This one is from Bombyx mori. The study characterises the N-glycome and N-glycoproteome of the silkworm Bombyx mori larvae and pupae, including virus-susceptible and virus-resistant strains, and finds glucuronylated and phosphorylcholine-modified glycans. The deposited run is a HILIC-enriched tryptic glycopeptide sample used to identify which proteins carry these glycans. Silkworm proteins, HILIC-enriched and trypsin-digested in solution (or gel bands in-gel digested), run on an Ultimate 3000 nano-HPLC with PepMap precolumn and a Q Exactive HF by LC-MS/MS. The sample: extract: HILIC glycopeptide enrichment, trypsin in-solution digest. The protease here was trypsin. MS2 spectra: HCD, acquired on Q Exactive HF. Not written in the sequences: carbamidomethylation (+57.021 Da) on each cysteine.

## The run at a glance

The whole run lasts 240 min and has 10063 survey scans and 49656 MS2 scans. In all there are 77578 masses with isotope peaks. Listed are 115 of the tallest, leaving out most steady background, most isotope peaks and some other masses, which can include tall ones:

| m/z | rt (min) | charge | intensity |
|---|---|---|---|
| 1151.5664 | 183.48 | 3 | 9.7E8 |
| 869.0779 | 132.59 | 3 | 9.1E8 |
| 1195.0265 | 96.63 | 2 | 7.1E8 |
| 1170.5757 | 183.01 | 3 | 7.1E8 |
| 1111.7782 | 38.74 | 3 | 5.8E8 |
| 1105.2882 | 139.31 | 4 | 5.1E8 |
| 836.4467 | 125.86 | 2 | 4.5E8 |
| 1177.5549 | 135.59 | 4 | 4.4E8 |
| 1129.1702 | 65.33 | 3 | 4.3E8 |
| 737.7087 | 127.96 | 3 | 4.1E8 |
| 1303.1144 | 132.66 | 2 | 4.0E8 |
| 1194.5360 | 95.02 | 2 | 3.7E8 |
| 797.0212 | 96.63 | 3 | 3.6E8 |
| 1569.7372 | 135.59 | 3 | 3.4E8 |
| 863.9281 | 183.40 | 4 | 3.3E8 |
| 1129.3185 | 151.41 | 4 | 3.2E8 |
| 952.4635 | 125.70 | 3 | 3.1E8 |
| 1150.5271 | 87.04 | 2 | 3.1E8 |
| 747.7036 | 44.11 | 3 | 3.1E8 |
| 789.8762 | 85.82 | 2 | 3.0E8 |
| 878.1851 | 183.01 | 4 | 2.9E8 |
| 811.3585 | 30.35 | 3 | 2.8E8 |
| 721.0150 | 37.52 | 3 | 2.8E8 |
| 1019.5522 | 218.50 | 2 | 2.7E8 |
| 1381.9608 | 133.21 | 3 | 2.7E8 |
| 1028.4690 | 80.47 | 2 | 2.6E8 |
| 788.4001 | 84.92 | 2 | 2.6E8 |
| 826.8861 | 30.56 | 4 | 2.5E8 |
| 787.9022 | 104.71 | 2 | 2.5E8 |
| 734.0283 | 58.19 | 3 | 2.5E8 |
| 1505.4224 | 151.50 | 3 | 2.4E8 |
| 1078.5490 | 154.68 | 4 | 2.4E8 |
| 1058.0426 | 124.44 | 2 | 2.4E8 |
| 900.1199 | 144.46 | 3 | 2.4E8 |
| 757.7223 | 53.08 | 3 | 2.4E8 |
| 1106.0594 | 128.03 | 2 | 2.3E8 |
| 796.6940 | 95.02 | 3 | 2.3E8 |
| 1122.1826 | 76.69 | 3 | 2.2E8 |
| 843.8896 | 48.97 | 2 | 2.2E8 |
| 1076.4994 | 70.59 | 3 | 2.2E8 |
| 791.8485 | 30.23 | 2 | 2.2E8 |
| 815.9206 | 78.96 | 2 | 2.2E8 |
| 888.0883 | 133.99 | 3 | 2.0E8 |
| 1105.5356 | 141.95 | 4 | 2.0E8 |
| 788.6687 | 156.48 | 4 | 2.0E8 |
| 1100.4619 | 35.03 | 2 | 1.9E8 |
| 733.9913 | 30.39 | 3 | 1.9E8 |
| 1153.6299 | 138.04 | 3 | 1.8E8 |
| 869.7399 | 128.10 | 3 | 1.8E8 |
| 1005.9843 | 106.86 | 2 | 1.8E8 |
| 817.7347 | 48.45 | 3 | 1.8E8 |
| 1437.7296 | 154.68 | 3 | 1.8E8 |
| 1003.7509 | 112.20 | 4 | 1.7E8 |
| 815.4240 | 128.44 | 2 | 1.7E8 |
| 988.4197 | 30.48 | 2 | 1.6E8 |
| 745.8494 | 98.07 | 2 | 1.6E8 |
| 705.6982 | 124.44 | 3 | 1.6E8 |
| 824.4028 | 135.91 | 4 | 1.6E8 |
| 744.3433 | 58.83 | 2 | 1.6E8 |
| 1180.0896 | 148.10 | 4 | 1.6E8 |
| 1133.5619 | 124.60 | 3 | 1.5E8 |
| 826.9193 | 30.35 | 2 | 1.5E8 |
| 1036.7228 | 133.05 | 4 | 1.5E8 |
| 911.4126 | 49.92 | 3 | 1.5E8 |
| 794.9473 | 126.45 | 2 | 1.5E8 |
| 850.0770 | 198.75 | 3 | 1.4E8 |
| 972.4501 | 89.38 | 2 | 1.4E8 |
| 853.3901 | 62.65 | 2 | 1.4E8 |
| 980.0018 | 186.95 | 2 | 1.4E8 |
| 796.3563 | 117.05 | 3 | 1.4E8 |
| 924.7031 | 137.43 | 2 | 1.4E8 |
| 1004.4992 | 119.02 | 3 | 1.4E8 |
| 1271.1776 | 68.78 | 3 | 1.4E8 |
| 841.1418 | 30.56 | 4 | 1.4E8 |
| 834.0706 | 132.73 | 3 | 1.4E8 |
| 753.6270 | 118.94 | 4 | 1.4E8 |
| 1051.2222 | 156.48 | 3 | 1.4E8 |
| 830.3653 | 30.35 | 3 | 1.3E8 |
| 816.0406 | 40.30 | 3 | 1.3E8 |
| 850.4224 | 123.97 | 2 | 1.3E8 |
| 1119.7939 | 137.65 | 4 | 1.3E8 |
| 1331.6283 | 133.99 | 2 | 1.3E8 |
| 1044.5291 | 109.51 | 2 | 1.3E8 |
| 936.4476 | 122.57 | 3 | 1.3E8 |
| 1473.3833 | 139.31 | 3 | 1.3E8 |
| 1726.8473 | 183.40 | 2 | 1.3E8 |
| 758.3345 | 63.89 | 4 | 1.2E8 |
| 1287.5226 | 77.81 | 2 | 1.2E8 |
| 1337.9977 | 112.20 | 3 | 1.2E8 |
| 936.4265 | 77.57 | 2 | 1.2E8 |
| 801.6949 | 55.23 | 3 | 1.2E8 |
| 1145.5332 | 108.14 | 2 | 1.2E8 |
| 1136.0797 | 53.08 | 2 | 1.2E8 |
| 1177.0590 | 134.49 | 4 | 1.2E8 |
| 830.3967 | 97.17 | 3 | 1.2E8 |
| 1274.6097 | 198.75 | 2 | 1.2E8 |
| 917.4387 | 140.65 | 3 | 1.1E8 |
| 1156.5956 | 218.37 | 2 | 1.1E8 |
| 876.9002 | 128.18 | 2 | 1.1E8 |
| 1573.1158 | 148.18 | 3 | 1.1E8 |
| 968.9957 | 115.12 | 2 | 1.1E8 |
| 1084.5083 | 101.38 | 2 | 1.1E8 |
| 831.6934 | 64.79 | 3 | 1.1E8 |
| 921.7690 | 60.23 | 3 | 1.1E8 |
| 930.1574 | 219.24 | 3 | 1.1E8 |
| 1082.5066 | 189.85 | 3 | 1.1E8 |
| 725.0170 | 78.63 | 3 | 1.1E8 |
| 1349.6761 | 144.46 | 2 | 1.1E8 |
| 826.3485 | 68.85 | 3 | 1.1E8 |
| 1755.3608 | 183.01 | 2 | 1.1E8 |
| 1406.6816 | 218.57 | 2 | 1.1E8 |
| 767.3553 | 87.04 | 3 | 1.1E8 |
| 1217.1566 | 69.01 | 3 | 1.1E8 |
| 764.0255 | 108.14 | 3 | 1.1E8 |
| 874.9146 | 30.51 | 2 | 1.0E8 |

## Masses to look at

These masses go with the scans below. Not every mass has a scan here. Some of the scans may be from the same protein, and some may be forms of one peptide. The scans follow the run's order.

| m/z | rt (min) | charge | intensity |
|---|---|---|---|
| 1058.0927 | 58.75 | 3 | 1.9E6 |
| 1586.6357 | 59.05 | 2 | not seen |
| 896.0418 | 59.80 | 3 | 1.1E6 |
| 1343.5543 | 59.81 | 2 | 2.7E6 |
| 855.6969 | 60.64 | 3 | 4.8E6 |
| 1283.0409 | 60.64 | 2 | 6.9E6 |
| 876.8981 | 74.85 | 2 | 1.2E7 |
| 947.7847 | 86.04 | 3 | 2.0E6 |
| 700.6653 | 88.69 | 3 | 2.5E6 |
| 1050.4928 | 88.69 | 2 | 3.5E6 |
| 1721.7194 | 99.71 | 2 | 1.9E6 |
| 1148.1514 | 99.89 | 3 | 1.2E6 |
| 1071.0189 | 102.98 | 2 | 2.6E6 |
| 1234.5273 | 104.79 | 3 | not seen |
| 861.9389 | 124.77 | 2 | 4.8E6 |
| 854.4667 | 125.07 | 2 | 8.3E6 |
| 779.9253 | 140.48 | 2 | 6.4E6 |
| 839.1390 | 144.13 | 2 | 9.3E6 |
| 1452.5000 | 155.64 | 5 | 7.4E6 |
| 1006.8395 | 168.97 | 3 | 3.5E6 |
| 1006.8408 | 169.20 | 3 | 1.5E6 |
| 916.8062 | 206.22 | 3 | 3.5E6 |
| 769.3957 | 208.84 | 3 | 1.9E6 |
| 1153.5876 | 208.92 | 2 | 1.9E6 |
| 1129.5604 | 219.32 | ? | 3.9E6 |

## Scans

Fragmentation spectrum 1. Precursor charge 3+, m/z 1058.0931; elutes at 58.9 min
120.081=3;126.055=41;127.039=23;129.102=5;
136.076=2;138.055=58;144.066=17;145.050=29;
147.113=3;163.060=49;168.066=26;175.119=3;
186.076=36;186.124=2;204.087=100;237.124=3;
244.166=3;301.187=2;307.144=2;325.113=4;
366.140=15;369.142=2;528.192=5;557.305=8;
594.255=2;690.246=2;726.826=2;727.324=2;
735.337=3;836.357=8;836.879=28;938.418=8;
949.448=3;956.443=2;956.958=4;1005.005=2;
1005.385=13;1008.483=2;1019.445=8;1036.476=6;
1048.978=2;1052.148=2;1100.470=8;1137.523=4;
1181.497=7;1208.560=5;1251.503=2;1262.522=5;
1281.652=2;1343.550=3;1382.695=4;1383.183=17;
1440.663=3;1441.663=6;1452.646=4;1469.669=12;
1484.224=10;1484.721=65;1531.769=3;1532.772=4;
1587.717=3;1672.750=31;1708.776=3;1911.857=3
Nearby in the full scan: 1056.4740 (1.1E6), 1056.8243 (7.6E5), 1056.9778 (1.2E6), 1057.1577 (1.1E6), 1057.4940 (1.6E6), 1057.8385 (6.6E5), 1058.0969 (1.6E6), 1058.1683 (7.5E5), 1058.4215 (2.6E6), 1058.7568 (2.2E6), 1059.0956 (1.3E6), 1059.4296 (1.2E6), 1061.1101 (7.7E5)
Fragment ions: y1 +K 147.113; y2 +C 307.144; y5 +SEA 594.255; y7 +NQ 836.357; y8 +I 949.448; y9 +S 1036.476; y10 +T 1137.523; y11 +A 1208.560; y1-H2O 129.102; y9-NH3 1019.445; oxonium HexNAc fragment 138.055; oxonium HexNAc fragment 144.066; oxonium HexNAc-2H2O 168.066; oxonium HexNAc-H2O 186.076; oxonium HexNAc 204.087; oxonium HexHexNAc 366.140; oxonium Hex2HexNAc 528.192; Y0++ 735.337; Y1++ 836.879; Y2++ 938.418; Y4++ 1100.470; Y5++ 1181.497; Y0 1469.669; Y1 1672.750; imm(F) 120.081
Proposed peptide: FNATSINQSEACK with an N-glycan of composition HexNAc2Hex8 (+1702.581 Da); the site is not settled
Reliability: high
Other candidates: none found
From: Peptidase S1 domain-containing protein (A0A8R2R5D9)

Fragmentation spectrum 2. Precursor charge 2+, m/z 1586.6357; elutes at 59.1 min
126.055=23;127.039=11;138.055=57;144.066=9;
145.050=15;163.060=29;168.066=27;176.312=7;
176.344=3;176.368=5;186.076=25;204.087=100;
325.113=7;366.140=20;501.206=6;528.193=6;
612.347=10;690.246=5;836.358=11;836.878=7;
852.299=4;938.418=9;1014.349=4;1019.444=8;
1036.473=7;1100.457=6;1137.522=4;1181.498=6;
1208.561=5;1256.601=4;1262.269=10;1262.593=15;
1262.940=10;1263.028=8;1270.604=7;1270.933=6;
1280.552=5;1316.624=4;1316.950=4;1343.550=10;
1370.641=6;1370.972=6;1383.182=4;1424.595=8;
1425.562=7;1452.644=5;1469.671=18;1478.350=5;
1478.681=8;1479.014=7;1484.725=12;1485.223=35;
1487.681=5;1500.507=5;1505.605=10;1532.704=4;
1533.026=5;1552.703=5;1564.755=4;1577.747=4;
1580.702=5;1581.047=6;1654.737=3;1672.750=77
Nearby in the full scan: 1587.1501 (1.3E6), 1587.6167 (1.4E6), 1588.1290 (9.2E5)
Fragment ions: y7 836.358; y9 +SI 1036.473; y10 +T 1137.522; y11 +A 1208.561; y9-NH3 1019.444; oxonium HexNAc fragment 138.055; oxonium HexNAc fragment 144.066; oxonium HexNAc-2H2O 168.066; oxonium HexNAc-H2O 186.076; oxonium HexNAc 204.087; oxonium HexHexNAc 366.140; oxonium Hex2HexNAc 528.193; Y1++ 836.878; Y2++ 938.418; Y4++ 1100.457; Y5++ 1181.498; Y0 1469.671; Y1 1672.750
Proposed peptide: FNATSINQSEACK plus an N-glycan of composition HexNAc2Hex8 (+1702.581 Da), site not determined
Reliability: high
Other candidates: none found
From: Peptidase S1 domain-containing protein (A0A8R2R5D9)

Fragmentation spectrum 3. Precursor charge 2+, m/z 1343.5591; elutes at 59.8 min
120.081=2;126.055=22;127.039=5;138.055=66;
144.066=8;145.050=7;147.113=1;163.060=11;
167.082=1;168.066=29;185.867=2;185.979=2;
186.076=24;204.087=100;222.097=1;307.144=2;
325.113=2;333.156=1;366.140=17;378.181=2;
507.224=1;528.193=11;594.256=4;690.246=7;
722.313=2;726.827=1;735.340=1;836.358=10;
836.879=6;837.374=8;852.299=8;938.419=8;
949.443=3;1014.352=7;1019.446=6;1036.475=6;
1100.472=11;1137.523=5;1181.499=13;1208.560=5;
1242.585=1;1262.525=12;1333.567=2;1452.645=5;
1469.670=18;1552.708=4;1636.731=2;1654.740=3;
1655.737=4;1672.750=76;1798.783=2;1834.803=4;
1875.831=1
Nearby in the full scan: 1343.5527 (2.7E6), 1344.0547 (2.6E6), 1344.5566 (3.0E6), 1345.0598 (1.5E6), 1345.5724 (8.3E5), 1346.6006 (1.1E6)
Fragment ions: y1 +K 147.113; y2 +C 307.144; y3 +A 378.181; y4 +E 507.224; y5 +S 594.256; y6 +Q 722.313; y7 +N 836.358; y8 +I 949.443; y9 +S 1036.475; y10 +T 1137.523; y11 +A 1208.560; b3 +FNA 333.156; y9-NH3 1019.446; oxonium HexNAc fragment 138.055; oxonium HexNAc fragment 144.066; oxonium HexNAc-2H2O 168.066; oxonium HexNAc-H2O 186.076; oxonium HexNAc 204.087; oxonium HexHexNAc 366.140; oxonium Hex2HexNAc 528.193; Y0++ 735.340; Y1++ 836.879; Y2++ 938.419; Y4++ 1100.472; Y5++ 1181.499; Y0 1469.670; Y1 1672.750; Y2 1875.831; imm(F) 120.081; Y1++ isotope 837.374
Proposed peptide: FNATSINQSEACK plus an N-glycan near 1216 Da; its composition is open
Reliability: high
Other candidates: none found
From: Peptidase S1 domain-containing protein (A0A8R2R5D9)

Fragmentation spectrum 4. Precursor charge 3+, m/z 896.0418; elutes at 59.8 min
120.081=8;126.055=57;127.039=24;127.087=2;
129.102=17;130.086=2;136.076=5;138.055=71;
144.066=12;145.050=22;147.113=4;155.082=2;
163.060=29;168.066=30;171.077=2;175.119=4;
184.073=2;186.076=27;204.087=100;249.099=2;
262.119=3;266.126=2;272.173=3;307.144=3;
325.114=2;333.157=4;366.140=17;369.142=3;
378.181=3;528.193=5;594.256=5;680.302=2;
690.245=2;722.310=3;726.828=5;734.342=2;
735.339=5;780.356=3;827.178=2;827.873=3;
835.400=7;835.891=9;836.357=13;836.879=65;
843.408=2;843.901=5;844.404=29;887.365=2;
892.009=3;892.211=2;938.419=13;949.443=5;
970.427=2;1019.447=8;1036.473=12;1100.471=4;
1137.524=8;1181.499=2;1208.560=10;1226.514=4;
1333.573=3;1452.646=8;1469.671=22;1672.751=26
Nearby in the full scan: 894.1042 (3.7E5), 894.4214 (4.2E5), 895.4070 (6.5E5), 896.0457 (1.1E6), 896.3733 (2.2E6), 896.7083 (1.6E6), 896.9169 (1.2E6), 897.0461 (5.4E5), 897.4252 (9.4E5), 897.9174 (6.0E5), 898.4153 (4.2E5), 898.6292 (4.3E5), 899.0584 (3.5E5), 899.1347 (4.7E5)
Fragment ions: y1 +K 147.113; y2 +C 307.144; y3 +A 378.181; y5 +SE 594.256; y6 +Q 722.310; y7 +N 836.357; y8 +I 949.443; y9 +S 1036.473; y10 +T 1137.524; y11 +A 1208.560; b2 +FN 262.119; b3 +A 333.157; y1-H2O 129.102; y1-NH3 130.086; y9-NH3 1019.447; oxonium HexNAc fragment 138.055; oxonium HexNAc fragment 144.066; oxonium HexNAc-2H2O 168.066; oxonium HexNAc-H2O 186.076; oxonium HexNAc 204.087; oxonium HexHexNAc 366.140; oxonium Hex2HexNAc 528.193; Y0++ 735.339; Y1++ 836.879; Y2++ 938.419; Y4++ 1100.471; Y5++ 1181.499; Y0 1469.671; Y1 1672.751; imm(F) 120.081
Proposed peptide: FNATSINQSEACK plus an N-glycan near 1216 Da; its composition is open
Reliability: high
Other candidates: none found
From: Peptidase S1 domain-containing protein (A0A8R2R5D9)

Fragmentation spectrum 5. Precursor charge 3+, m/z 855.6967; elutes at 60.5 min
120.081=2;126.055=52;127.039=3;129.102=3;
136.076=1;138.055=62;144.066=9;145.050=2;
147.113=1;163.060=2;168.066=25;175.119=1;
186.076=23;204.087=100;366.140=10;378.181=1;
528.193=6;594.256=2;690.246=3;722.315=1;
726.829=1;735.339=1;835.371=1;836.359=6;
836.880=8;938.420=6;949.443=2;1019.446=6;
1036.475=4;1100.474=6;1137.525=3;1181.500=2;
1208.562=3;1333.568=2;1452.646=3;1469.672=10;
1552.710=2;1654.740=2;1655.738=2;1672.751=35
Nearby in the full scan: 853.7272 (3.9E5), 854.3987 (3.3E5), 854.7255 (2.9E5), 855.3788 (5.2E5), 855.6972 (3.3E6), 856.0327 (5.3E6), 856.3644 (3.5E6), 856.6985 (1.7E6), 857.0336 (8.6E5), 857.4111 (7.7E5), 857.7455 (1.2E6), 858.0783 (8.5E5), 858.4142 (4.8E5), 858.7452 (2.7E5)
Fragment ions: y1 +K 147.113; y3 +AC 378.181; y5 +SE 594.256; y6 +Q 722.315; y7 +N 836.359; y8 +I 949.443; y9 +S 1036.475; y10 +T 1137.525; y11 +A 1208.562; y1-H2O 129.102; y9-NH3 1019.446; oxonium HexNAc fragment 138.055; oxonium HexNAc fragment 144.066; oxonium HexNAc-2H2O 168.066; oxonium HexNAc-H2O 186.076; oxonium HexNAc 204.087; oxonium HexHexNAc 366.140; oxonium Hex2HexNAc 528.193; Y0++ 735.339; Y1++ 836.880; Y2++ 938.420; Y4++ 1100.474; Y5++ 1181.500; Y0 1469.672; Y1 1672.751; imm(F) 120.081
Proposed peptide: FNATSINQSEACK plus an N-glycan of composition HexNAc3Hex3 (+1095.397 Da), site not determined
Reliability: high
Other candidates: none found
From: Peptidase S1 domain-containing protein (A0A8R2R5D9)

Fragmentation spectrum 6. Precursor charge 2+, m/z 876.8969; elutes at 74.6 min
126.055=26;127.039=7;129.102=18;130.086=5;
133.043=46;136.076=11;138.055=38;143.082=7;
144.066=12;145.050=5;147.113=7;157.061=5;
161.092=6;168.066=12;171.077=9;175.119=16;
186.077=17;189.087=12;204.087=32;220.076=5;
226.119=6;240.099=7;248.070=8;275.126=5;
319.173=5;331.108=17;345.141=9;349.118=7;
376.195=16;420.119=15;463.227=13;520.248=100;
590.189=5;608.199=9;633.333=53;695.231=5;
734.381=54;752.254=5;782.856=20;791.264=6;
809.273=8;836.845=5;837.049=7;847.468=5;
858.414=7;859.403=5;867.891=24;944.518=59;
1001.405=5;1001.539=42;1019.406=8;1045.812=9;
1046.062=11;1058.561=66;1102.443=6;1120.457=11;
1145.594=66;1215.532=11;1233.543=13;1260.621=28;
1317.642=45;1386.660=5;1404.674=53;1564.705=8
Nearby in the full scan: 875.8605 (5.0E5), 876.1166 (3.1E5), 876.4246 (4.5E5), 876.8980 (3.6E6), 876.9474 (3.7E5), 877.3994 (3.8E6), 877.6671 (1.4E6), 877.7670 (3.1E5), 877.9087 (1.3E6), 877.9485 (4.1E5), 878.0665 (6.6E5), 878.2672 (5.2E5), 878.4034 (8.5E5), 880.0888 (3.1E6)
Fragment ions: y1 +R 175.119; y3 +GS 319.173; y4 +G 376.195; y5 +S 463.227; y6 +G 520.248; y7 +I 633.333; y8 +T 734.381; y9 +L 847.468; y10 +P 944.518; y11 +G 1001.539; y12 +G 1058.561; y13 +S 1145.594; y14 +D 1260.621; y15 +G 1317.642; y16 +S 1404.674; y17 +C 1564.705; y17++ 782.856; b2 +ST 189.087; b3 +C 349.118; b6 +SGD 608.199; b7 +S 695.231; b8 +G 752.254; b9 +G 809.273; b11 +PL 1019.406; b12 +T 1120.457; b13 +I 1233.543; y16-H2O 1386.660; b2-H2O 171.077; b3-H2O 331.108; b6-H2O 590.189; b9-H2O 791.264; b11-H2O 1001.405; b12-H2O 1102.443; b13-H2O 1215.532; a2 161.092; parent-H2O++ 867.891; internal CS-CO 220.076; internal CS 248.070; internal CSGD 420.119; imm(C(cam)) 133.043
Proposed peptide: STCSGDSGGPLTIGSGGSR
Reliability: very high
Other candidates: none found
From: Peptidase S1 domain-containing protein (A0A8R1WHU3)

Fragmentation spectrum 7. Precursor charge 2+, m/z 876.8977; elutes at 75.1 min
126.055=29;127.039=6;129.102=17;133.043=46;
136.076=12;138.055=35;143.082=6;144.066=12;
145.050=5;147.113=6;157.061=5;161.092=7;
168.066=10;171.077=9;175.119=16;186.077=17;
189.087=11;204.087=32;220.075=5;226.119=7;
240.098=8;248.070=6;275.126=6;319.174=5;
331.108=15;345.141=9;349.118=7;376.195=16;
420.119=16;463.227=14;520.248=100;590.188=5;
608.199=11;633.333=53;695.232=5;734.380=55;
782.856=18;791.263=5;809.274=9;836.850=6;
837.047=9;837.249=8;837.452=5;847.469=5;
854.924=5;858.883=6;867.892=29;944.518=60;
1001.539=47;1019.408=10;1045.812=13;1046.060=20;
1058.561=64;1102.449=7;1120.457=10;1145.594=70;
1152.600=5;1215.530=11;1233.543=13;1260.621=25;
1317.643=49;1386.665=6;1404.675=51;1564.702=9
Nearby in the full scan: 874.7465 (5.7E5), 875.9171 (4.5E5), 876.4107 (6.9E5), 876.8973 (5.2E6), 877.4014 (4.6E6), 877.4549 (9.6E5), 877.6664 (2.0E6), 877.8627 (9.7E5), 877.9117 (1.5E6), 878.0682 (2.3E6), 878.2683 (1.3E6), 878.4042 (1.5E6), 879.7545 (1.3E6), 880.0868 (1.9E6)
The same precursor as scan 6. Shared peaks include scan 6's y11, y12, y13, y14, y15, y16, y17 and y17++.
Fragment ions: y1 +R 175.119; y3 +GS 319.174; y4 +G 376.195; y5 +S 463.227; y6 +G 520.248; y7 +I 633.333; y8 +T 734.380; y9 +L 847.469; y10 +P 944.518; y11 +G 1001.539; y12 +G 1058.561; y13 +S 1145.594; y14 +D 1260.621; y15 +G 1317.643; y16 +S 1404.675; y17 +C 1564.702; y17++ 782.856; b2 +ST 189.087; b3 +C 349.118; b6 +SGD 608.199; b7 +S 695.232; b9 +GG 809.274; b11 +PL 1019.408; b12 +T 1120.457; b13 +I 1233.543; y16-H2O 1386.665; b2-H2O 171.077; b3-H2O 331.108; b6-H2O 590.188; b9-H2O 791.263; b12-H2O 1102.449; b13-H2O 1215.530; a2 161.092; parent-H2O++ 867.892; internal CS-CO 220.075; internal CS 248.070; internal CSGD 420.119; imm(C(cam)) 133.043
Proposed peptide: STCSGDSGGPLTIGSGGSR
Reliability: very high
Other candidates: none found
From: Peptidase S1 domain-containing protein (A0A8R1WHU3)

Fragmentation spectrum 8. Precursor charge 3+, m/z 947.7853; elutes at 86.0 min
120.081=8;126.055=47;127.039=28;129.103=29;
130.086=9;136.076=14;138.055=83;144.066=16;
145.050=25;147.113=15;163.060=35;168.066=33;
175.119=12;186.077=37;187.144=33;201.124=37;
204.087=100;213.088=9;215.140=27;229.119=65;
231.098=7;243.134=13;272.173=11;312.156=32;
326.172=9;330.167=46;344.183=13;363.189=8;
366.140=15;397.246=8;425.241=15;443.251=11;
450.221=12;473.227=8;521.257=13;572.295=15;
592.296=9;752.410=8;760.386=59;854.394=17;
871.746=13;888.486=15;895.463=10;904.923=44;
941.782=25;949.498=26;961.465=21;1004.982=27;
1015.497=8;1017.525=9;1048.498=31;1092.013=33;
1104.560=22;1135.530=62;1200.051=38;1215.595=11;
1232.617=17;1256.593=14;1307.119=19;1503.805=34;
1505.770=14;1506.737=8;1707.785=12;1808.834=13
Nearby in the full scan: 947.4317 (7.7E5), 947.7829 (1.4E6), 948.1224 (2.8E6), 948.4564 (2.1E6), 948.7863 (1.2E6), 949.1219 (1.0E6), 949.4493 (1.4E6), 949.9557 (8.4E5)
Fragment ions: y1 +K 147.113; y3 +TD 363.189; y4 +S 450.221; y5 +A 521.257; y6 +A 592.296; y8 +PA 760.386; y9 +K 888.486; y10 +E 1017.525; y11 +S 1104.560; y12 +Q 1232.617; y16 1707.785; y16++ 854.394; y17 +T 1808.834; y17++ 904.923; y18++ +I 961.465; y19++ +S 1004.982; y20++ +S 1048.498; y21++ +S 1092.013; y22++ +S 1135.530; y23++ +E 1200.051; y24++ +L 1256.593; y25++ +T 1307.119; y25+++ 871.746; b2 +VE 229.119; b3 +T 330.167; b4 +L 443.251; b5 +E 572.295; y1-H2O 129.103; y1-NH3 130.086; y12-NH3 1215.595; b3-H2O 312.156; b4-H2O 425.241; b10-H2O 1015.497; a2 201.124; parent-H2O+++ 941.782; internal TL-CO 187.144; internal ET-H2O 213.088; internal TL 215.140; internal ET 231.098; internal LE 243.134; internal ETL-H2O 326.172; internal ETL 344.183; internal ETLE 473.227
Proposed peptide: VETLESSSSITSDCIQSEKPAAASTDK
Reliability: very high
Other candidates: none found
From: Elongation factor 1 delta (ef-1d, Q9BPS1)

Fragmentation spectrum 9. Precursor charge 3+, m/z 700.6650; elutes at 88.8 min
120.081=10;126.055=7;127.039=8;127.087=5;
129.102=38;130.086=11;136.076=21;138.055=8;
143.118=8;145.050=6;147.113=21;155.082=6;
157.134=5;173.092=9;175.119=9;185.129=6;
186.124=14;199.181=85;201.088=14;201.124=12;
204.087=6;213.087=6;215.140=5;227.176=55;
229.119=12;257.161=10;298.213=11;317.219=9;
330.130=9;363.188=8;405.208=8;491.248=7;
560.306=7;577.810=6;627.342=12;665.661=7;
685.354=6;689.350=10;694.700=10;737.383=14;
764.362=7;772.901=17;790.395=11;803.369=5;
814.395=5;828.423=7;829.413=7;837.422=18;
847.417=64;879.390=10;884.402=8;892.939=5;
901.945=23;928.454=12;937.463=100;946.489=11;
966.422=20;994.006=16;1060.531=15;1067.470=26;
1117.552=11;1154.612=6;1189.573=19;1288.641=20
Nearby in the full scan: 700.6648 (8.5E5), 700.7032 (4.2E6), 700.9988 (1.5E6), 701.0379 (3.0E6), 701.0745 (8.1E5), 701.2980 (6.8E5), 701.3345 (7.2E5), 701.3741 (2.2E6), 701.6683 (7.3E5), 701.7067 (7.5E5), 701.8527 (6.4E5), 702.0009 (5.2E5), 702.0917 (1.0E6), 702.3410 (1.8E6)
Against scan 8, the neutral mass is about 741.36 Da lighter. The peaks in common include that scan's b2 and y1. Moved by the same mass: that scan's y12 to 491.248 (y4 here), y16 to 966.422 (y8 here), y17 to 1067.470 (y9 here).
Fragment ions: y1 +K 147.113; y3 +SE 363.188; y4 +Q 491.248; y6 +CI 764.362; y7 +D 879.390; y8 +S 966.422; y9 +T 1067.470; b2 +VE 229.119; y1-H2O 129.102; y1-NH3 130.086; y3-H2O++ 173.092; a2 201.124
Proposed peptide: VETLESSSSITSDCIQSEK
Reliability: high
Other candidates: none found
From: Elongation factor 1 delta (ef-1d, Q9BPS1)

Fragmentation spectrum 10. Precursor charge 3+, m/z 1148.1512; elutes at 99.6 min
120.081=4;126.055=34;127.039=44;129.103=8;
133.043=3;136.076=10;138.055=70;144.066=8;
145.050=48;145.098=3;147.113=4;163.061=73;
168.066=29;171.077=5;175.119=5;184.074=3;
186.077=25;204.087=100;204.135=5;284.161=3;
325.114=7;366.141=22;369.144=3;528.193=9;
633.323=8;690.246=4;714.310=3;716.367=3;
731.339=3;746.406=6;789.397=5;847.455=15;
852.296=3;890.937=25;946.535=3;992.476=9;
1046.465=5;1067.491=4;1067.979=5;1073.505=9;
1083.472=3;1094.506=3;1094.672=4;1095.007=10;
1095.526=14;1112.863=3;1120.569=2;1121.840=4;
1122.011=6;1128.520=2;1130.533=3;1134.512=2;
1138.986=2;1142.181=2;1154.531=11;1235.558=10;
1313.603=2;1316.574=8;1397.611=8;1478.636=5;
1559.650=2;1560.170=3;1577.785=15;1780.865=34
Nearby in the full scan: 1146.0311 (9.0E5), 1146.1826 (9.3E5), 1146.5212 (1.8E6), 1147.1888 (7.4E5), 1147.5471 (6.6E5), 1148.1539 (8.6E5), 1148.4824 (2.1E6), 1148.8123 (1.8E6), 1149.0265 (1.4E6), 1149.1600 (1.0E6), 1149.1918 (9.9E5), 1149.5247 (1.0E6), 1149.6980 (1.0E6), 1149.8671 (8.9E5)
Fragment ions: y1 +K 147.113; y2 +G 204.135; y6 633.323; y7 +L 746.406; y8 +T 847.455; b7 731.339; y1-H2O 129.103; b7-NH3 714.310; oxonium HexNAc fragment 138.055; oxonium HexNAc fragment 144.066; oxonium HexNAc-2H2O 168.066; oxonium HexNAc-H2O 186.077; oxonium HexNAc 204.087; oxonium HexHexNAc 366.141; oxonium Hex2HexNAc 528.193; Y0++ 789.397; Y1++ 890.937; Y2++ 992.476; Y3++ 1073.505; Y4++ 1154.531; Y5++ 1235.558; Y0 1577.785; Y1 1780.865; imm(F) 120.081
Proposed peptide: FDSPANVTLSNDIGK with an N-glycan of about 1865 Da, composition not settled
Reliability: high
Other candidates: none found
From: Peptidase S1 domain-containing protein (A0A8R2R5D9)

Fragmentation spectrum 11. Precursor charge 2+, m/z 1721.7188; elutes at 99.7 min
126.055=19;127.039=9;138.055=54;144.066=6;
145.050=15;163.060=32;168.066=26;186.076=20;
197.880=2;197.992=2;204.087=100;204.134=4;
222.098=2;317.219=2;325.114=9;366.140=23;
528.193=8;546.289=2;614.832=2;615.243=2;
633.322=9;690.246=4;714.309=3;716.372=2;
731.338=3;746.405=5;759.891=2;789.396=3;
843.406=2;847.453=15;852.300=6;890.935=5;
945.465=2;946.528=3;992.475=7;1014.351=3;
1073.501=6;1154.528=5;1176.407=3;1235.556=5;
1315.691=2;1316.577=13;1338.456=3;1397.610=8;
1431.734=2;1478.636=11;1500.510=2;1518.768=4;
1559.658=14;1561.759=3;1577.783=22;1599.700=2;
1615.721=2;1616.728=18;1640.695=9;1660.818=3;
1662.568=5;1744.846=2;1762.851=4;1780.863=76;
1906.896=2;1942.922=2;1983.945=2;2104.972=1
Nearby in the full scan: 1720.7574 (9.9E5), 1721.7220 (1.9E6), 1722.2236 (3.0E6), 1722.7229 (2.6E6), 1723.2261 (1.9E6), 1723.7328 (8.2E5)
Fragment ions: y2 +GK 204.134; y3 +I 317.219; y5 +ND 546.289; y6 +S 633.322; y7 +L 746.405; y8 +T 847.453; y9 +V 946.528; y12++ +PAN 614.832; y13 +S 1315.691; b7 731.338; b9 +TL 945.465; b6-NH3 615.243; b7-NH3 714.309; oxonium HexNAc fragment 138.055; oxonium HexNAc fragment 144.066; oxonium HexNAc-2H2O 168.066; oxonium HexNAc-H2O 186.076; oxonium HexNAc 204.087; oxonium HexHexNAc 366.140; oxonium Hex2HexNAc 528.193; Y0++ 789.396; Y1++ 890.935; Y2++ 992.475; Y3++ 1073.501; Y4++ 1154.528; Y5++ 1235.556; Y0 1577.783; Y1 1780.863; Y2 1983.945
Proposed peptide: FDSPAN[+1864.6342]VTLSNDIGK
Reliability: high
Other candidates: none found
From: Peptidase S1 domain-containing protein (A0A8R2R5D9)

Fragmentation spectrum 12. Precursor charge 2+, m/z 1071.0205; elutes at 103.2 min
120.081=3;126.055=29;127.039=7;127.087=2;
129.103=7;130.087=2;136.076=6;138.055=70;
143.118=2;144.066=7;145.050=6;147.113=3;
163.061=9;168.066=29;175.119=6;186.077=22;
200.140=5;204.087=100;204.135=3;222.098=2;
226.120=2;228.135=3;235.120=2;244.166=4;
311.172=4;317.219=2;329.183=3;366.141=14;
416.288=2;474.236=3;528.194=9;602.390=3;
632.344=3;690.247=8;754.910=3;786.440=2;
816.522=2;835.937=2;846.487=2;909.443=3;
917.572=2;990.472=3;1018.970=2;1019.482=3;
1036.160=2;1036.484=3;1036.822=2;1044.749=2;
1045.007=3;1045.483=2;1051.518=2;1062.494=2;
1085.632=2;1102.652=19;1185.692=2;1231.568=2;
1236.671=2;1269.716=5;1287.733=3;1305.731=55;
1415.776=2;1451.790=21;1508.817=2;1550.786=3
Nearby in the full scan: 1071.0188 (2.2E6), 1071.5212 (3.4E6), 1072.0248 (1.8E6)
Fragment ions: y1 +K 147.113; y2 +G 204.135; y3 +L 317.219; y4 +V 416.288; y6 +SV 602.390; y8 +TL 816.522; y9 +T 917.572; b8 786.440; y1-H2O 129.103; y1-NH3 130.087; oxonium HexNAc fragment 138.055; oxonium HexNAc fragment 144.066; oxonium HexNAc-2H2O 168.066; oxonium HexNAc-H2O 186.077; oxonium HexNAc 204.087; oxonium HexHexNAc 366.141; oxonium Hex2HexNAc 528.194; Y2++ 754.910; Y3++ 835.937; Y0 1102.652; Y1 1305.731; Y1+Fuc 1451.790; Y2 1508.817
Proposed peptide: N[+1038.3751]ATTLSVVLGK
Reliability: high
Other candidates: none found
From: Peptidase S1 domain-containing protein (A0A8R2R5D9)

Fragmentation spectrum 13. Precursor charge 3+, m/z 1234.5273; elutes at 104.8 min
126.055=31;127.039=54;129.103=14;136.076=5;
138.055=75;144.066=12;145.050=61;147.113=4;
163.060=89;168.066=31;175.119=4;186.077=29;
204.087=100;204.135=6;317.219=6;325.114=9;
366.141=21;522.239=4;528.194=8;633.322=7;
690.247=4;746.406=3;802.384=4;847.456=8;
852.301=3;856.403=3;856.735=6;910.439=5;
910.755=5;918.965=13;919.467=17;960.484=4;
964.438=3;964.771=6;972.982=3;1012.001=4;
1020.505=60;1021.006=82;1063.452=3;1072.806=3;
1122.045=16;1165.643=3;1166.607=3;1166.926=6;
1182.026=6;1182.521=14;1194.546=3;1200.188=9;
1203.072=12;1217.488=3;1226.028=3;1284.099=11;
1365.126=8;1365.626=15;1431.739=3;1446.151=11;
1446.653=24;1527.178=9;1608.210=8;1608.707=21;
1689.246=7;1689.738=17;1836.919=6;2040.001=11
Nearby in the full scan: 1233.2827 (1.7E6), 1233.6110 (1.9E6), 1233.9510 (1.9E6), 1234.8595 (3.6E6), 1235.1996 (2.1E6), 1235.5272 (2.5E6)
Fragment ions: y1 +K 147.113; y2 +G 204.135; y3 +I 317.219; y6 +SND 633.322; y7 +L 746.406; y8 +T 847.456; b4 522.239; y1-H2O 129.103; oxonium HexNAc fragment 138.055; oxonium HexNAc fragment 144.066; oxonium HexNAc-2H2O 168.066; oxonium HexNAc-H2O 186.077; oxonium HexNAc 204.087; oxonium HexHexNAc 366.141; oxonium Hex2HexNAc 528.194; Y3+++ 802.384; Y4+++ 856.403; Y0++ 918.965; Y1++ 1020.505; Y2++ 1122.045; Y3++ 1203.072; Y4++ 1284.099; Y5++ 1365.126; Y0 1836.919; Y1 2040.001; Y4+++ isotope 856.735; Y0++ isotope 919.467; Y1++ isotope 1021.006; Y5++ isotope 1365.626
Proposed peptide: MKFDSPAN[+1864.6342]VTLSNDIGK
Reliability: high
Other candidates: none found
From: Peptidase S1 domain-containing protein (A0A8R2R5D9)

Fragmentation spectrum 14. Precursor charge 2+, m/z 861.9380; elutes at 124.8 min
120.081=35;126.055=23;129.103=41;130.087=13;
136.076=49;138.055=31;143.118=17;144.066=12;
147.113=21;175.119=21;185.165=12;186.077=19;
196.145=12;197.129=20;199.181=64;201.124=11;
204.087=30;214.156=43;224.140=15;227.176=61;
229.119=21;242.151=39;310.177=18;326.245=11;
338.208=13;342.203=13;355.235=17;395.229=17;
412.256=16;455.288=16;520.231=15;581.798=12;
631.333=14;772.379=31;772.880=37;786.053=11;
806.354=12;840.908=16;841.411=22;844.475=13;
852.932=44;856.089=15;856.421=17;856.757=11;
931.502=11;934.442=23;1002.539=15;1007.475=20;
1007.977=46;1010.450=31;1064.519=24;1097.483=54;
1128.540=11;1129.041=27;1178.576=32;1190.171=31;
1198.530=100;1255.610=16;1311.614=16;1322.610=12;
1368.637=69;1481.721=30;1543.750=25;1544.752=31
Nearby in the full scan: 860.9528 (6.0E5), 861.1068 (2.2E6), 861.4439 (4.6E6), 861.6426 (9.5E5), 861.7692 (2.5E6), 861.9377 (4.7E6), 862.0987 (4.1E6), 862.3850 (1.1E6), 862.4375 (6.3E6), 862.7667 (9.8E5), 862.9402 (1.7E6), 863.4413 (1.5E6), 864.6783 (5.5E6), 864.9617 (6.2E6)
Fragment ions: y1 +R 175.119; y4 +GCQ 520.231; y7 +SAQ 806.354; y9 +FG 1010.450; y10 +S 1097.483; y11 +T 1198.530; y12 +I 1311.614; y13 +G 1368.637; y14 +I 1481.721; b2 +QL 242.151; b3 +I 355.235; b4 +G 412.256; b2-H2O 224.140; b3-NH3 338.208; b4-NH3 395.229; a2 214.156; parent-H2O++ 852.932; imm(F) 120.081
Proposed peptide: QLIGITSFGSAQGCQR
Reliability: very high
Other candidates: none found
From: Peptidase S1 domain-containing protein (A0A8R1WHU3)

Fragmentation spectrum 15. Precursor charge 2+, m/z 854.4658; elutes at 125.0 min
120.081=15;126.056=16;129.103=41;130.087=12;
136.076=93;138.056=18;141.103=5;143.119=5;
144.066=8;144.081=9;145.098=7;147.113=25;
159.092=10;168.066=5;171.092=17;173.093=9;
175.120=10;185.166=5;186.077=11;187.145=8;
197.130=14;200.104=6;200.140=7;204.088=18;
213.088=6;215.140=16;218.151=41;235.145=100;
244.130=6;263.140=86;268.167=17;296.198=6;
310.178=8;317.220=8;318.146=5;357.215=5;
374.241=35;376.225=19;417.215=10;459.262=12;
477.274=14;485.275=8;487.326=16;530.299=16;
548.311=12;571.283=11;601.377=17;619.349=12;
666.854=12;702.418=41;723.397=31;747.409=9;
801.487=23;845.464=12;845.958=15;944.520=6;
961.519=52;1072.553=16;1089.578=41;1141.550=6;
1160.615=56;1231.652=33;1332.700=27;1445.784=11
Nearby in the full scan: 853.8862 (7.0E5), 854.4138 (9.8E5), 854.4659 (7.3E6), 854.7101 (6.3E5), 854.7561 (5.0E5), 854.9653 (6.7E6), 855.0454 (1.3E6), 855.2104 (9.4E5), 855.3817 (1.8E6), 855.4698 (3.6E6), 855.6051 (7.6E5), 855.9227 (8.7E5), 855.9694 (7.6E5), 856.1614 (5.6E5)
Fragment ions: y1 +K 147.113; y2 +A 218.151; y3 +V 317.220; y4 +G 374.241; y5 +L 487.326; y7 +TN 702.418; y8 +V 801.487; y9 +C 961.519; y10 +Q 1089.578; y11 +A 1160.615; y12 +A 1231.652; y13 +T 1332.700; y13++ 666.854; y14 +L 1445.784; y14++ 723.397; b2 +YV 263.140; b3 +L 376.225; b4 +T 477.274; b5 +A 548.311; b6 +A 619.349; b7 +Q 747.409; y1-H2O 129.103; y1-NH3 130.087; y2-H2O 200.140; y4-NH3 357.215; y10-NH3 1072.553; b4-H2O 459.262; b5-H2O 530.299; a2 235.145; parent-H2O++ 845.464; internal TA-CO 145.098; internal TA 173.093; internal LT-CO 187.145; internal LT-H2O 197.130; internal AQ 200.104; internal LT 215.140; internal TAA 244.130; imm(Y) 136.076; parent-H2O++ isotope 845.958
Proposed peptide: YVLTAAQCVTNLGVAK
Reliability: very high
Other candidates: none found
From: Peptidase S1 domain-containing protein (A0A8R2R5D9)

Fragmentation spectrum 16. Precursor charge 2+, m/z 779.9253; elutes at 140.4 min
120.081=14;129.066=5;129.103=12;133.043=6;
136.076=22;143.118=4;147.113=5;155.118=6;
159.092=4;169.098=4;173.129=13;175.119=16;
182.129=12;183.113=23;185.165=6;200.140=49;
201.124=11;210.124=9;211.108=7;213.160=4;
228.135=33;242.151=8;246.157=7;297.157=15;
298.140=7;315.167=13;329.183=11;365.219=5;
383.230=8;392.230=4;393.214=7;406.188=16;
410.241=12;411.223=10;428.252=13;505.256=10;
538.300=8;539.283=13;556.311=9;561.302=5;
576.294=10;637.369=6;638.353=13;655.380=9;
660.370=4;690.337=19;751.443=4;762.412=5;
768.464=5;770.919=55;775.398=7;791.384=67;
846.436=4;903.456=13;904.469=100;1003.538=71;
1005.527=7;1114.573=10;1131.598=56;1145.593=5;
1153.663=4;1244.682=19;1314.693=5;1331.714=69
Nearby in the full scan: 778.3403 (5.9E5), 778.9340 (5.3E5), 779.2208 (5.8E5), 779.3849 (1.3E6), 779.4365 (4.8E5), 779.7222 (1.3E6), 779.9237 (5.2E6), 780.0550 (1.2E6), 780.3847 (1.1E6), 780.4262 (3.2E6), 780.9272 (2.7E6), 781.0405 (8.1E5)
Fragment ions: y1 +R 175.119; y2 +A 246.157; y3 +C 406.188; y4 +V 505.256; y5 +A 576.294; y6 +N 690.337; y7 +T 791.384; y8 +I 904.469; y9 +V 1003.538; y10 +Q 1131.598; y11 +L 1244.682; y12 +S 1331.714; b2 +QV 228.135; b3 +S 315.167; b4 +L 428.252; b5 +Q 556.311; b6 +V 655.380; b7 +I 768.464; b11 1153.663; y10-NH3 1114.573; y12-NH3 1314.693; b2-H2O 210.124; b2-NH3 211.108; b3-H2O 297.157; b3-NH3 298.140; b4-H2O 410.241; b4-NH3 411.223; b5-H2O 538.300; b5-NH3 539.283; b6-H2O 637.369; b6-NH3 638.353; b7-NH3 751.443; a2 200.140; parent-H2O++ 770.919; internal SL-CO 173.129; internal SL-H2O 183.113; internal VI-CO 185.165; internal SL 201.124; internal VI 213.160; internal LQ 242.151; internal SLQ 329.183; imm(C(cam)) 133.043
Proposed peptide: QVSLQVITNAVCAR
Reliability: very high
Other candidates: none found
From: Peptidase S1 domain-containing protein (A0A8R1WHU3)

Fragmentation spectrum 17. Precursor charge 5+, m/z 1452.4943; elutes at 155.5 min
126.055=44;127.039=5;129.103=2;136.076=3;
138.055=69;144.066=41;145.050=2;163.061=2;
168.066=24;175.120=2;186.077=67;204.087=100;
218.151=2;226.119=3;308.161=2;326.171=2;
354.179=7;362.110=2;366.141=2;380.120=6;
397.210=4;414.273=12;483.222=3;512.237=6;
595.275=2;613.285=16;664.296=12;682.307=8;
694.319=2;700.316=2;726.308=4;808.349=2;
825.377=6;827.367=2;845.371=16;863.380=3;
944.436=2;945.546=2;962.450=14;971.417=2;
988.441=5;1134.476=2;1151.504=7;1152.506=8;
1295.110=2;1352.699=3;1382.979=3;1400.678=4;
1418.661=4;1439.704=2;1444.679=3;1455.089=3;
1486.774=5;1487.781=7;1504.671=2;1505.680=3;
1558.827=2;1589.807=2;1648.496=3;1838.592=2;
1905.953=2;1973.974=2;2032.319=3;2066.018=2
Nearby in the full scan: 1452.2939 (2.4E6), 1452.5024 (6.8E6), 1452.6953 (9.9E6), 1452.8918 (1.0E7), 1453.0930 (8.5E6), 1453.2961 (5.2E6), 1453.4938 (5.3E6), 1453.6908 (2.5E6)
Fragment ions: -
Proposed peptide: no reliable match

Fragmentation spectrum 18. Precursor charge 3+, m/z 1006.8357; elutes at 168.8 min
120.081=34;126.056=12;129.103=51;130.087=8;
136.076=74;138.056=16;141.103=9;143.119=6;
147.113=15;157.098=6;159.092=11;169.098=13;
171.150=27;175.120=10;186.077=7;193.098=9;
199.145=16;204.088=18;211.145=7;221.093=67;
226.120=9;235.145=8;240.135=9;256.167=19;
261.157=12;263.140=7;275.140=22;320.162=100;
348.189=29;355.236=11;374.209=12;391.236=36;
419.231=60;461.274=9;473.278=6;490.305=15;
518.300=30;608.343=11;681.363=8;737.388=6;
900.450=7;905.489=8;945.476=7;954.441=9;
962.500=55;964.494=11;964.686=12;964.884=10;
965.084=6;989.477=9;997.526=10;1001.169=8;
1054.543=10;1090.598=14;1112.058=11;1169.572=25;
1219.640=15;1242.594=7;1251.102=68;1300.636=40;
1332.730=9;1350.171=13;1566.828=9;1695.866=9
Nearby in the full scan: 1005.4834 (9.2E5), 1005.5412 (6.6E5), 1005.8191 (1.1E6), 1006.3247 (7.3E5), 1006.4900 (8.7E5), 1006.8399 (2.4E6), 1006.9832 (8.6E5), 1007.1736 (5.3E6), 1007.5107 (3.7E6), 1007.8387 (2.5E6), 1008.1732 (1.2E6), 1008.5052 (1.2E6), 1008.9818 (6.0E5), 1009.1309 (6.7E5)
Fragment ions: y1 +K 147.113; y2 +N 261.157; y3 +S 348.189; y4 +I 461.274; y5 +F 608.343; y6 +E 737.388; y8 +PQ 962.500; y9 +K 1090.598; y10 +E 1219.640; y11 +I 1332.730; y13 +SF 1566.828; y14 +E 1695.866; y17++ +GQI 997.526; y18++ +N 1054.543; y19++ +D 1112.058; y20++ +D 1169.572; y21++ +Y 1251.102; y22++ +V 1300.636; y23++ +V 1350.171; y23+++ 900.450; b2 +YG 221.093; b3 +V 320.162; b4 +V 419.231; b5 +V 518.300; b6 +Y 681.363; y1-H2O 129.103; y1-NH3 130.087; y8-NH3 945.476; y21-NH3++ 1242.594; a2 193.098; a4 391.236; a5 490.305; internal GV 157.098; internal VV-CO 171.150; internal VV 199.145; internal PQ 226.120; internal VY-CO 235.145; internal GVV 256.167; internal VY 263.140; internal GVVV 355.236; imm(F) 120.081; imm(Y) 136.076
Proposed peptide: YGVVVYDDNGQIESFIEKPQEFISNK
Reliability: very high
Other candidates: none found
From: mannose-1-phosphate guanylyltransferase (101736019, A0A8R2AKE3)

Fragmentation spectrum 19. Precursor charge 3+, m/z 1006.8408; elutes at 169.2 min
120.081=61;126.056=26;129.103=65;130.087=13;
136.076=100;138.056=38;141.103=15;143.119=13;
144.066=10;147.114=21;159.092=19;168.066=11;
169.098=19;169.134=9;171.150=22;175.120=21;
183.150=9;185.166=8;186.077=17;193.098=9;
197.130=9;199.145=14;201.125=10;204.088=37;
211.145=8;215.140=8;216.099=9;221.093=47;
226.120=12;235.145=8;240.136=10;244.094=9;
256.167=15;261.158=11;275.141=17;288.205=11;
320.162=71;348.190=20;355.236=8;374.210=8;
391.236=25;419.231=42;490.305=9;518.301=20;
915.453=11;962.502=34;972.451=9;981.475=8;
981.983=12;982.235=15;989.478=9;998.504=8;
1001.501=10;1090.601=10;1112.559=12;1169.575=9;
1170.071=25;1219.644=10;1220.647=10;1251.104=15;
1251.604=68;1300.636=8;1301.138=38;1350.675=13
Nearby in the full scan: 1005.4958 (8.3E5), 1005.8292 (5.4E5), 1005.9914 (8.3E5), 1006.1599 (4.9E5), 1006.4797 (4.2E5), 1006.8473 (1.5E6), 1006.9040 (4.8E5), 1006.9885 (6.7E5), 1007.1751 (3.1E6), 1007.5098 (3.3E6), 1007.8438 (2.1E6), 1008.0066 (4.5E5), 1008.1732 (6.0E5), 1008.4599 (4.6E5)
The same precursor as scan 18 and at about the same time. Shared peaks include scan 18's y2, y3, y8, y9, y10, y20++, y21++ and y22++.
Fragment ions: y1 +K 147.114; y2 +N 261.158; y3 +S 348.190; y8 962.502; y9 +K 1090.601; y10 +E 1219.644; y20++ 1169.575; y21++ +Y 1251.104; y22++ +V 1300.636; b2 +YG 221.093; b3 +V 320.162; b4 +V 419.231; b5 +V 518.301; y1-H2O 129.103; y1-NH3 130.087; a2 193.098; a4 391.236; a5 490.305; internal GVV 256.167; internal GVVV 355.236; imm(F) 120.081; imm(Y) 136.076; y20++ isotope 1170.071; y10 isotope 1220.647
Proposed peptide: YGVVVYDDNGQIESFIEKPQEFISNK
Reliability: high
Other candidates: none found
From: mannose-1-phosphate guanylyltransferase (101736019, A0A8R2AKE3)

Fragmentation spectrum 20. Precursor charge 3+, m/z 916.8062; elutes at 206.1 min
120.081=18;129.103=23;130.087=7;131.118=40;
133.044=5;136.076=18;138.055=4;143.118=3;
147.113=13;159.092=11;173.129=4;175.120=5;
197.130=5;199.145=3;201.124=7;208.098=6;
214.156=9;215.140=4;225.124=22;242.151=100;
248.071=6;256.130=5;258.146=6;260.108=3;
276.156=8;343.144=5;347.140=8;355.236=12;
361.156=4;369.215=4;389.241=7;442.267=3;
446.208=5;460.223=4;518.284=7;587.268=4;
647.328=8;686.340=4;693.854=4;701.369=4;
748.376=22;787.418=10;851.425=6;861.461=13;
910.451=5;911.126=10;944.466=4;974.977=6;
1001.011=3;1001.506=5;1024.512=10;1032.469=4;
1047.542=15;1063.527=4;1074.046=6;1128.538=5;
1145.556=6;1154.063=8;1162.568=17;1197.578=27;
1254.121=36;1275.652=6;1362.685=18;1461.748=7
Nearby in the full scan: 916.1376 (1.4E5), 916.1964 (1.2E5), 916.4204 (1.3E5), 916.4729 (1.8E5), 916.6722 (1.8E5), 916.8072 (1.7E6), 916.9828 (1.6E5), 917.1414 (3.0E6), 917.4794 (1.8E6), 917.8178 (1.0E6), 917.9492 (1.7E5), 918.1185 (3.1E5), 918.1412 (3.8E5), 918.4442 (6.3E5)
Fragment ions: y1 +K 147.113; y2 +E 276.156; y3 +I 389.241; y4 +E 518.284; y5 +E 647.328; y6 +T 748.376; y7 +L 861.461; y8 +W 1047.542; y9 +D 1162.568; y10 +I 1275.652; y11 +S 1362.685; y12 +V 1461.748; y15++ +DDK 910.451; y16++ +E 974.977; y17++ +V 1024.512; y18++ +V 1074.046; y19++ +C 1154.063; y20++ +S 1197.578; y21++ +I 1254.121; b2 +LQ 242.151; b3 +I 355.236; b4 +S 442.267; b6 +CV 701.369; b12++ 693.854; b15++ +SID 851.425; b16++ +W 944.466; b17++ +L 1001.011; y1-H2O 129.103; y1-NH3 130.087; y2-H2O 258.146; b2-NH3 225.124; a2 214.156; parent-NH3+++ 911.126; internal IS-CO 173.129; internal LT-H2O 197.130; internal VV 199.145; internal IS 201.124; internal LT 215.140; internal SC 248.071; internal CV 260.108; internal ISC-H2O 343.144; internal SCV 347.140; internal ISC 361.156; internal SCVV 446.208; internal ISCV 460.223; imm(C(cam)) 133.044; imm(W) 159.092; b17++ isotope 1001.506
Proposed peptide: LQISCVVEDDKVSIDWLTEEIEK
Reliability: very high
Other candidates: none found
From: Elongation factor 1 delta (ef-1d, Q9BPS1)

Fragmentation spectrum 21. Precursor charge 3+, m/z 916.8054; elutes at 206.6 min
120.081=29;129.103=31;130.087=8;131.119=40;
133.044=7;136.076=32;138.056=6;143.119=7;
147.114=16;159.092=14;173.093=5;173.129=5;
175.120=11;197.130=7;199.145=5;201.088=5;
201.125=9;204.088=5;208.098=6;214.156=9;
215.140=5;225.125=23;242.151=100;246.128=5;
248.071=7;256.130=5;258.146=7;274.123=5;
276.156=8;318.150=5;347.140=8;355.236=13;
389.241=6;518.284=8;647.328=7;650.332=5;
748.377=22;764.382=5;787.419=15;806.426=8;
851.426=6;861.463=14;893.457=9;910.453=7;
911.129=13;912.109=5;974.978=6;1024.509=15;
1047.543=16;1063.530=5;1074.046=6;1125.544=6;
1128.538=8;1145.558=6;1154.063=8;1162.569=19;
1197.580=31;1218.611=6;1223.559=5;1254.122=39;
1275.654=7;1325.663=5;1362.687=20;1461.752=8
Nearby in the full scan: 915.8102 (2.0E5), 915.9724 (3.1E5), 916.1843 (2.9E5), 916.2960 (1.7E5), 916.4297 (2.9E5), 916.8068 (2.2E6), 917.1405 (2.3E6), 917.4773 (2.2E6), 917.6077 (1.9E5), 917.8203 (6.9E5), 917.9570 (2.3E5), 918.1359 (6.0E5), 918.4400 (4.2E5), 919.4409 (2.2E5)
Same precursor as scan 20. The peaks in common include that scan's y12, y15++, y16++, y17++, y18++, y19++, y20++ and y21++.
Fragment ions: y1 +K 147.114; y2 +E 276.156; y3 +I 389.241; y4 +E 518.284; y5 +E 647.328; y6 +T 748.377; y7 +L 861.463; y8 +W 1047.543; y9 +D 1162.569; y10 +I 1275.654; y11 +S 1362.687; y12 +V 1461.752; y15++ +DDK 910.453; y16++ +E 974.978; y17++ +V 1024.509; y18++ +V 1074.046; y19++ +C 1154.063; y20++ +S 1197.580; y21++ +I 1254.122; b2 +LQ 242.151; b3 +I 355.236; b15++ 851.426; y1-H2O 129.103; y1-NH3 130.087; y2-H2O 258.146; b2-NH3 225.125; a2 214.156; parent-NH3+++ 911.129; internal IS-CO 173.129; internal LT-H2O 197.130; internal VV 199.145; internal IS 201.125; internal LT 215.140; internal SC 248.071; internal SCV 347.140; imm(C(cam)) 133.044; imm(W) 159.092
Proposed peptide: LQISCVVEDDKVSIDWLTEEIEK
Reliability: very high
Other candidates: none found
From: Elongation factor 1 delta (ef-1d, Q9BPS1)

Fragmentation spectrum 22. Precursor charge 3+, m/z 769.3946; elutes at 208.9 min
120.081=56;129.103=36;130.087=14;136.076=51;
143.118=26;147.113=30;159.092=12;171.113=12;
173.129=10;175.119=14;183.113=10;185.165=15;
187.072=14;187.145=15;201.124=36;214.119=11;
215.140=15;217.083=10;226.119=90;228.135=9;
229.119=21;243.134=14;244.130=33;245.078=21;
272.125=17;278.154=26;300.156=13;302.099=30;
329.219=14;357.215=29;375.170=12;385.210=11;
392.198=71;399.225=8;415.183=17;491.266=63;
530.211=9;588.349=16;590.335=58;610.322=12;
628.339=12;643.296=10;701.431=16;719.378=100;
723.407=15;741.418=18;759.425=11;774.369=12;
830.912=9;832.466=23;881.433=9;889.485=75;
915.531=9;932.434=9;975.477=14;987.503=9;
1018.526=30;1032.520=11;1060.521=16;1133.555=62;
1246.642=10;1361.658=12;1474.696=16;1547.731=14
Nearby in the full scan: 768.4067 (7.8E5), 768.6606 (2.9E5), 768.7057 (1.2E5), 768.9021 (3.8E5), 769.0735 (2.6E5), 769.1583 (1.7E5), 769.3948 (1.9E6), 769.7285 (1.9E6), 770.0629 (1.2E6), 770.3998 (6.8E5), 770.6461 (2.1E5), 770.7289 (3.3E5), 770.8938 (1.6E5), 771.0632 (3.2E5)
Fragment ions: y1 +K 147.113; y2 +M 278.154; y3 +N 392.198; y4 +V 491.266; y5 +V 590.335; y6 +E 719.378; y7 +L 832.466; y8 +G 889.485; y9 +E 1018.526; y10 +D 1133.555; y11 +I 1246.642; y12 +D 1361.658; y14 +GE 1547.731; y14++ 774.369; y15++ +L 830.912; y16++ +T 881.433; y18++ +ST 975.477; b3 +GSV 244.130; b4 +I 357.215; b8 759.425; b11 +GED 1060.521; b15 1474.696; y1-H2O 129.103; y1-NH3 130.087; y3-NH3 375.170; b3-H2O 226.119; b8-H2O 741.418; a4 329.219; a11 1032.520; internal LG-CO 143.118; internal LG 171.113; internal IS-CO 173.129; internal IS-H2O 183.113; internal GE 187.072; internal TL-CO 187.145; internal IS 201.124; internal VN 214.119; internal TL 215.140; internal ED-CO 217.083; internal DI 229.119; internal LE 243.134; internal ED 245.078; internal LGE 300.156; internal GED 302.099; internal GLEV 399.225; internal LGED 415.183
Proposed peptide: GSVISTTLGEDIDEGLEVVNMK
Reliability: very high
Other candidates: none found
From: a variant or close relative of Peptidase S1 domain-containing protein (A0A8R2R5D9)

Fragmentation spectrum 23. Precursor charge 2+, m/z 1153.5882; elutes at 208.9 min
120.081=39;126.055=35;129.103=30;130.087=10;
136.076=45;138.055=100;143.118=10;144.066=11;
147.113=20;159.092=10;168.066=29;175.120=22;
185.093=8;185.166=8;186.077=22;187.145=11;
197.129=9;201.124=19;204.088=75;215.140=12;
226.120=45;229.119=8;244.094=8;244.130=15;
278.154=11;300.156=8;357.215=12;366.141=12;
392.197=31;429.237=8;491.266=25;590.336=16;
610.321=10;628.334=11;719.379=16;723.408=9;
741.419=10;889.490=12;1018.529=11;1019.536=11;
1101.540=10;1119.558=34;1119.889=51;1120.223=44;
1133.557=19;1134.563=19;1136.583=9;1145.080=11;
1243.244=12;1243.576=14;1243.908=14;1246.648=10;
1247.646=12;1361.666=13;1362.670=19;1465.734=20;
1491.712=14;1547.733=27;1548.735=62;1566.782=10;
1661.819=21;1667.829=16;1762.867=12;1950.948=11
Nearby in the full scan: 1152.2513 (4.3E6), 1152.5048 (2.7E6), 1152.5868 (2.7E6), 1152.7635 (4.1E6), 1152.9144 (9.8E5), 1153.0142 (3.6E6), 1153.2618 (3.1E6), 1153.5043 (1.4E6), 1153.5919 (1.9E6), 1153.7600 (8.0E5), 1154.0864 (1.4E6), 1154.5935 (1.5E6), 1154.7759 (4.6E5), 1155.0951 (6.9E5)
The same neutral mass as scan 22, at another charge and at about the same time. Shared peaks include scan 22's y5, y6, y8, y9, y10, y11, y12 and y14.
Fragment ions: y1 +K 147.113; y2 +M 278.154; y3 +N 392.197; y4 +V 491.266; y5 +V 590.336; y6 +E 719.379; y8 +GL 889.490; y9 +E 1018.529; y10 +D 1133.557; y11 +I 1246.648; y12 +D 1361.666; y14 +GE 1547.733; b3 +GSV 244.130; b4 +I 357.215; y1-H2O 129.103; y1-NH3 130.087; b3-H2O 226.120; b7-H2O 628.334; b8-H2O 741.419; internal LGE 300.156; y9 isotope 1019.536; y10 isotope 1134.563; y11 isotope 1247.646; y12 isotope 1362.670
Proposed peptide: GSVISTTLGEDIDEGLEVVNMK
Reliability: very high
Other candidates: none found
From: a variant or close relative of Peptidase S1 domain-containing protein (A0A8R2R5D9)

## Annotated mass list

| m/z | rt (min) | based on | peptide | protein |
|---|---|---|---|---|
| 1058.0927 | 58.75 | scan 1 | FNATSINQSEACK with an N-glycan of composition HexNAc2Hex8 (+1702.581 Da) (unlocalised) | Peptidase S1 domain-containing protein (A0A8R2R5D9) |
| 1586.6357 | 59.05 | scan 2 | FNATSINQSEACK with an N-glycan of composition HexNAc2Hex8 (+1702.581 Da); the site is not settled | Peptidase S1 domain-containing protein (A0A8R2R5D9) |
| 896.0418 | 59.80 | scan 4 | FNATSINQSEACK, glycosylated (about 1216 Da of glycan, composition uncertain) | Peptidase S1 domain-containing protein (A0A8R2R5D9) |
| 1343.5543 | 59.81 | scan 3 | FNATSINQSEACK, glycosylated (about 1216 Da of glycan, composition uncertain) | Peptidase S1 domain-containing protein (A0A8R2R5D9) |
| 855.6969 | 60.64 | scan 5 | FNATSINQSEACK + an N-glycan of composition HexNAc3Hex3 (+1095.397 Da) (site open) | Peptidase S1 domain-containing protein (A0A8R2R5D9) |
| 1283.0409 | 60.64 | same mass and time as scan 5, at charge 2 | FNATSINQSEACK and an N-glycan of composition HexNAc3Hex3 (+1095.397 Da), position not fixed by the fragments | Peptidase S1 domain-containing protein (A0A8R2R5D9) |
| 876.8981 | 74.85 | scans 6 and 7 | STCSGDSGGPLTIGSGGSR | Peptidase S1 domain-containing protein (A0A8R1WHU3) |
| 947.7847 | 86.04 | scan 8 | VETLESSSSITSDCIQSEKPAAASTDK | ef-1d |
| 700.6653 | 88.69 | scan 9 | VETLESSSSITSDCIQSEK | ef-1d |
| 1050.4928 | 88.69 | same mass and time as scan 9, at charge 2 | VETLESSSSITSDCIQSEK | ef-1d |
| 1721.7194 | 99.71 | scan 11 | FDSPAN[+1864.6342]VTLSNDIGK | Peptidase S1 domain-containing protein (A0A8R2R5D9) |
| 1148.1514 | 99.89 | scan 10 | FDSPANVTLSNDIGK, glycosylated (about 1865 Da of glycan, composition uncertain) | Peptidase S1 domain-containing protein (A0A8R2R5D9) |
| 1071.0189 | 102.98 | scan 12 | N[+1038.3751]ATTLSVVLGK | Peptidase S1 domain-containing protein (A0A8R2R5D9) |
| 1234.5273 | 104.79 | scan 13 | MKFDSPAN[+1864.6342]VTLSNDIGK | Peptidase S1 domain-containing protein (A0A8R2R5D9) |
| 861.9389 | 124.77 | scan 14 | QLIGITSFGSAQGCQR | Peptidase S1 domain-containing protein (A0A8R1WHU3) |
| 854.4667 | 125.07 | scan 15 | YVLTAAQCVTNLGVAK | Peptidase S1 domain-containing protein (A0A8R2R5D9) |
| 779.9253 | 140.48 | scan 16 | QVSLQVITNAVCAR | Peptidase S1 domain-containing protein (A0A8R1WHU3) |
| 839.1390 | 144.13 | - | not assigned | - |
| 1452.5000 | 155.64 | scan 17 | not assigned | - |
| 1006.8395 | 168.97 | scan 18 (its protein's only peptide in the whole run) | YGVVVYDDNGQIESFIEKPQEFISNK | mannose-1-phosphate guanylyltransferase (A0A8R2AKE3) (rests on one peptide) |
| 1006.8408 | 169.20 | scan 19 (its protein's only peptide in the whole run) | YGVVVYDDNGQIESFIEKPQEFISNK | mannose-1-phosphate guanylyltransferase (A0A8R2AKE3) (rests on one peptide) |
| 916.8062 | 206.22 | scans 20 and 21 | LQISCVVEDDKVSIDWLTEEIEK | ef-1d |
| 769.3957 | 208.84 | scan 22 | GSVISTTLGEDIDEGLEVVNMK | a variant or close relative of Peptidase S1 domain-containing protein (A0A8R2R5D9) |
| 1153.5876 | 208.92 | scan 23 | GSVISTTLGEDIDEGLEVVNMK | a variant or close relative of Peptidase S1 domain-containing protein (A0A8R2R5D9) |
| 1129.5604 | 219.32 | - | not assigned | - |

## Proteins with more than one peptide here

- Scans 1, 2, 3, 4, 5, 10, 11, 12, 13, 15, 22 and 23: 6 peptides of Peptidase S1 domain-containing protein (A0A8R2R5D9) or of its close relatives.
- Scans 6, 7, 14 and 16: 3 peptides of Peptidase S1 domain-containing protein (A0A8R1WHU3). These scans cover residues 212-225 and 246-280 of its 300 residues.
- Scans 8, 9, 20 and 21: 3 peptides of Elongation factor 1 delta (ef-1d, Q9BPS1). These scans cover residues 105-131 and 224-246 of its 262 residues.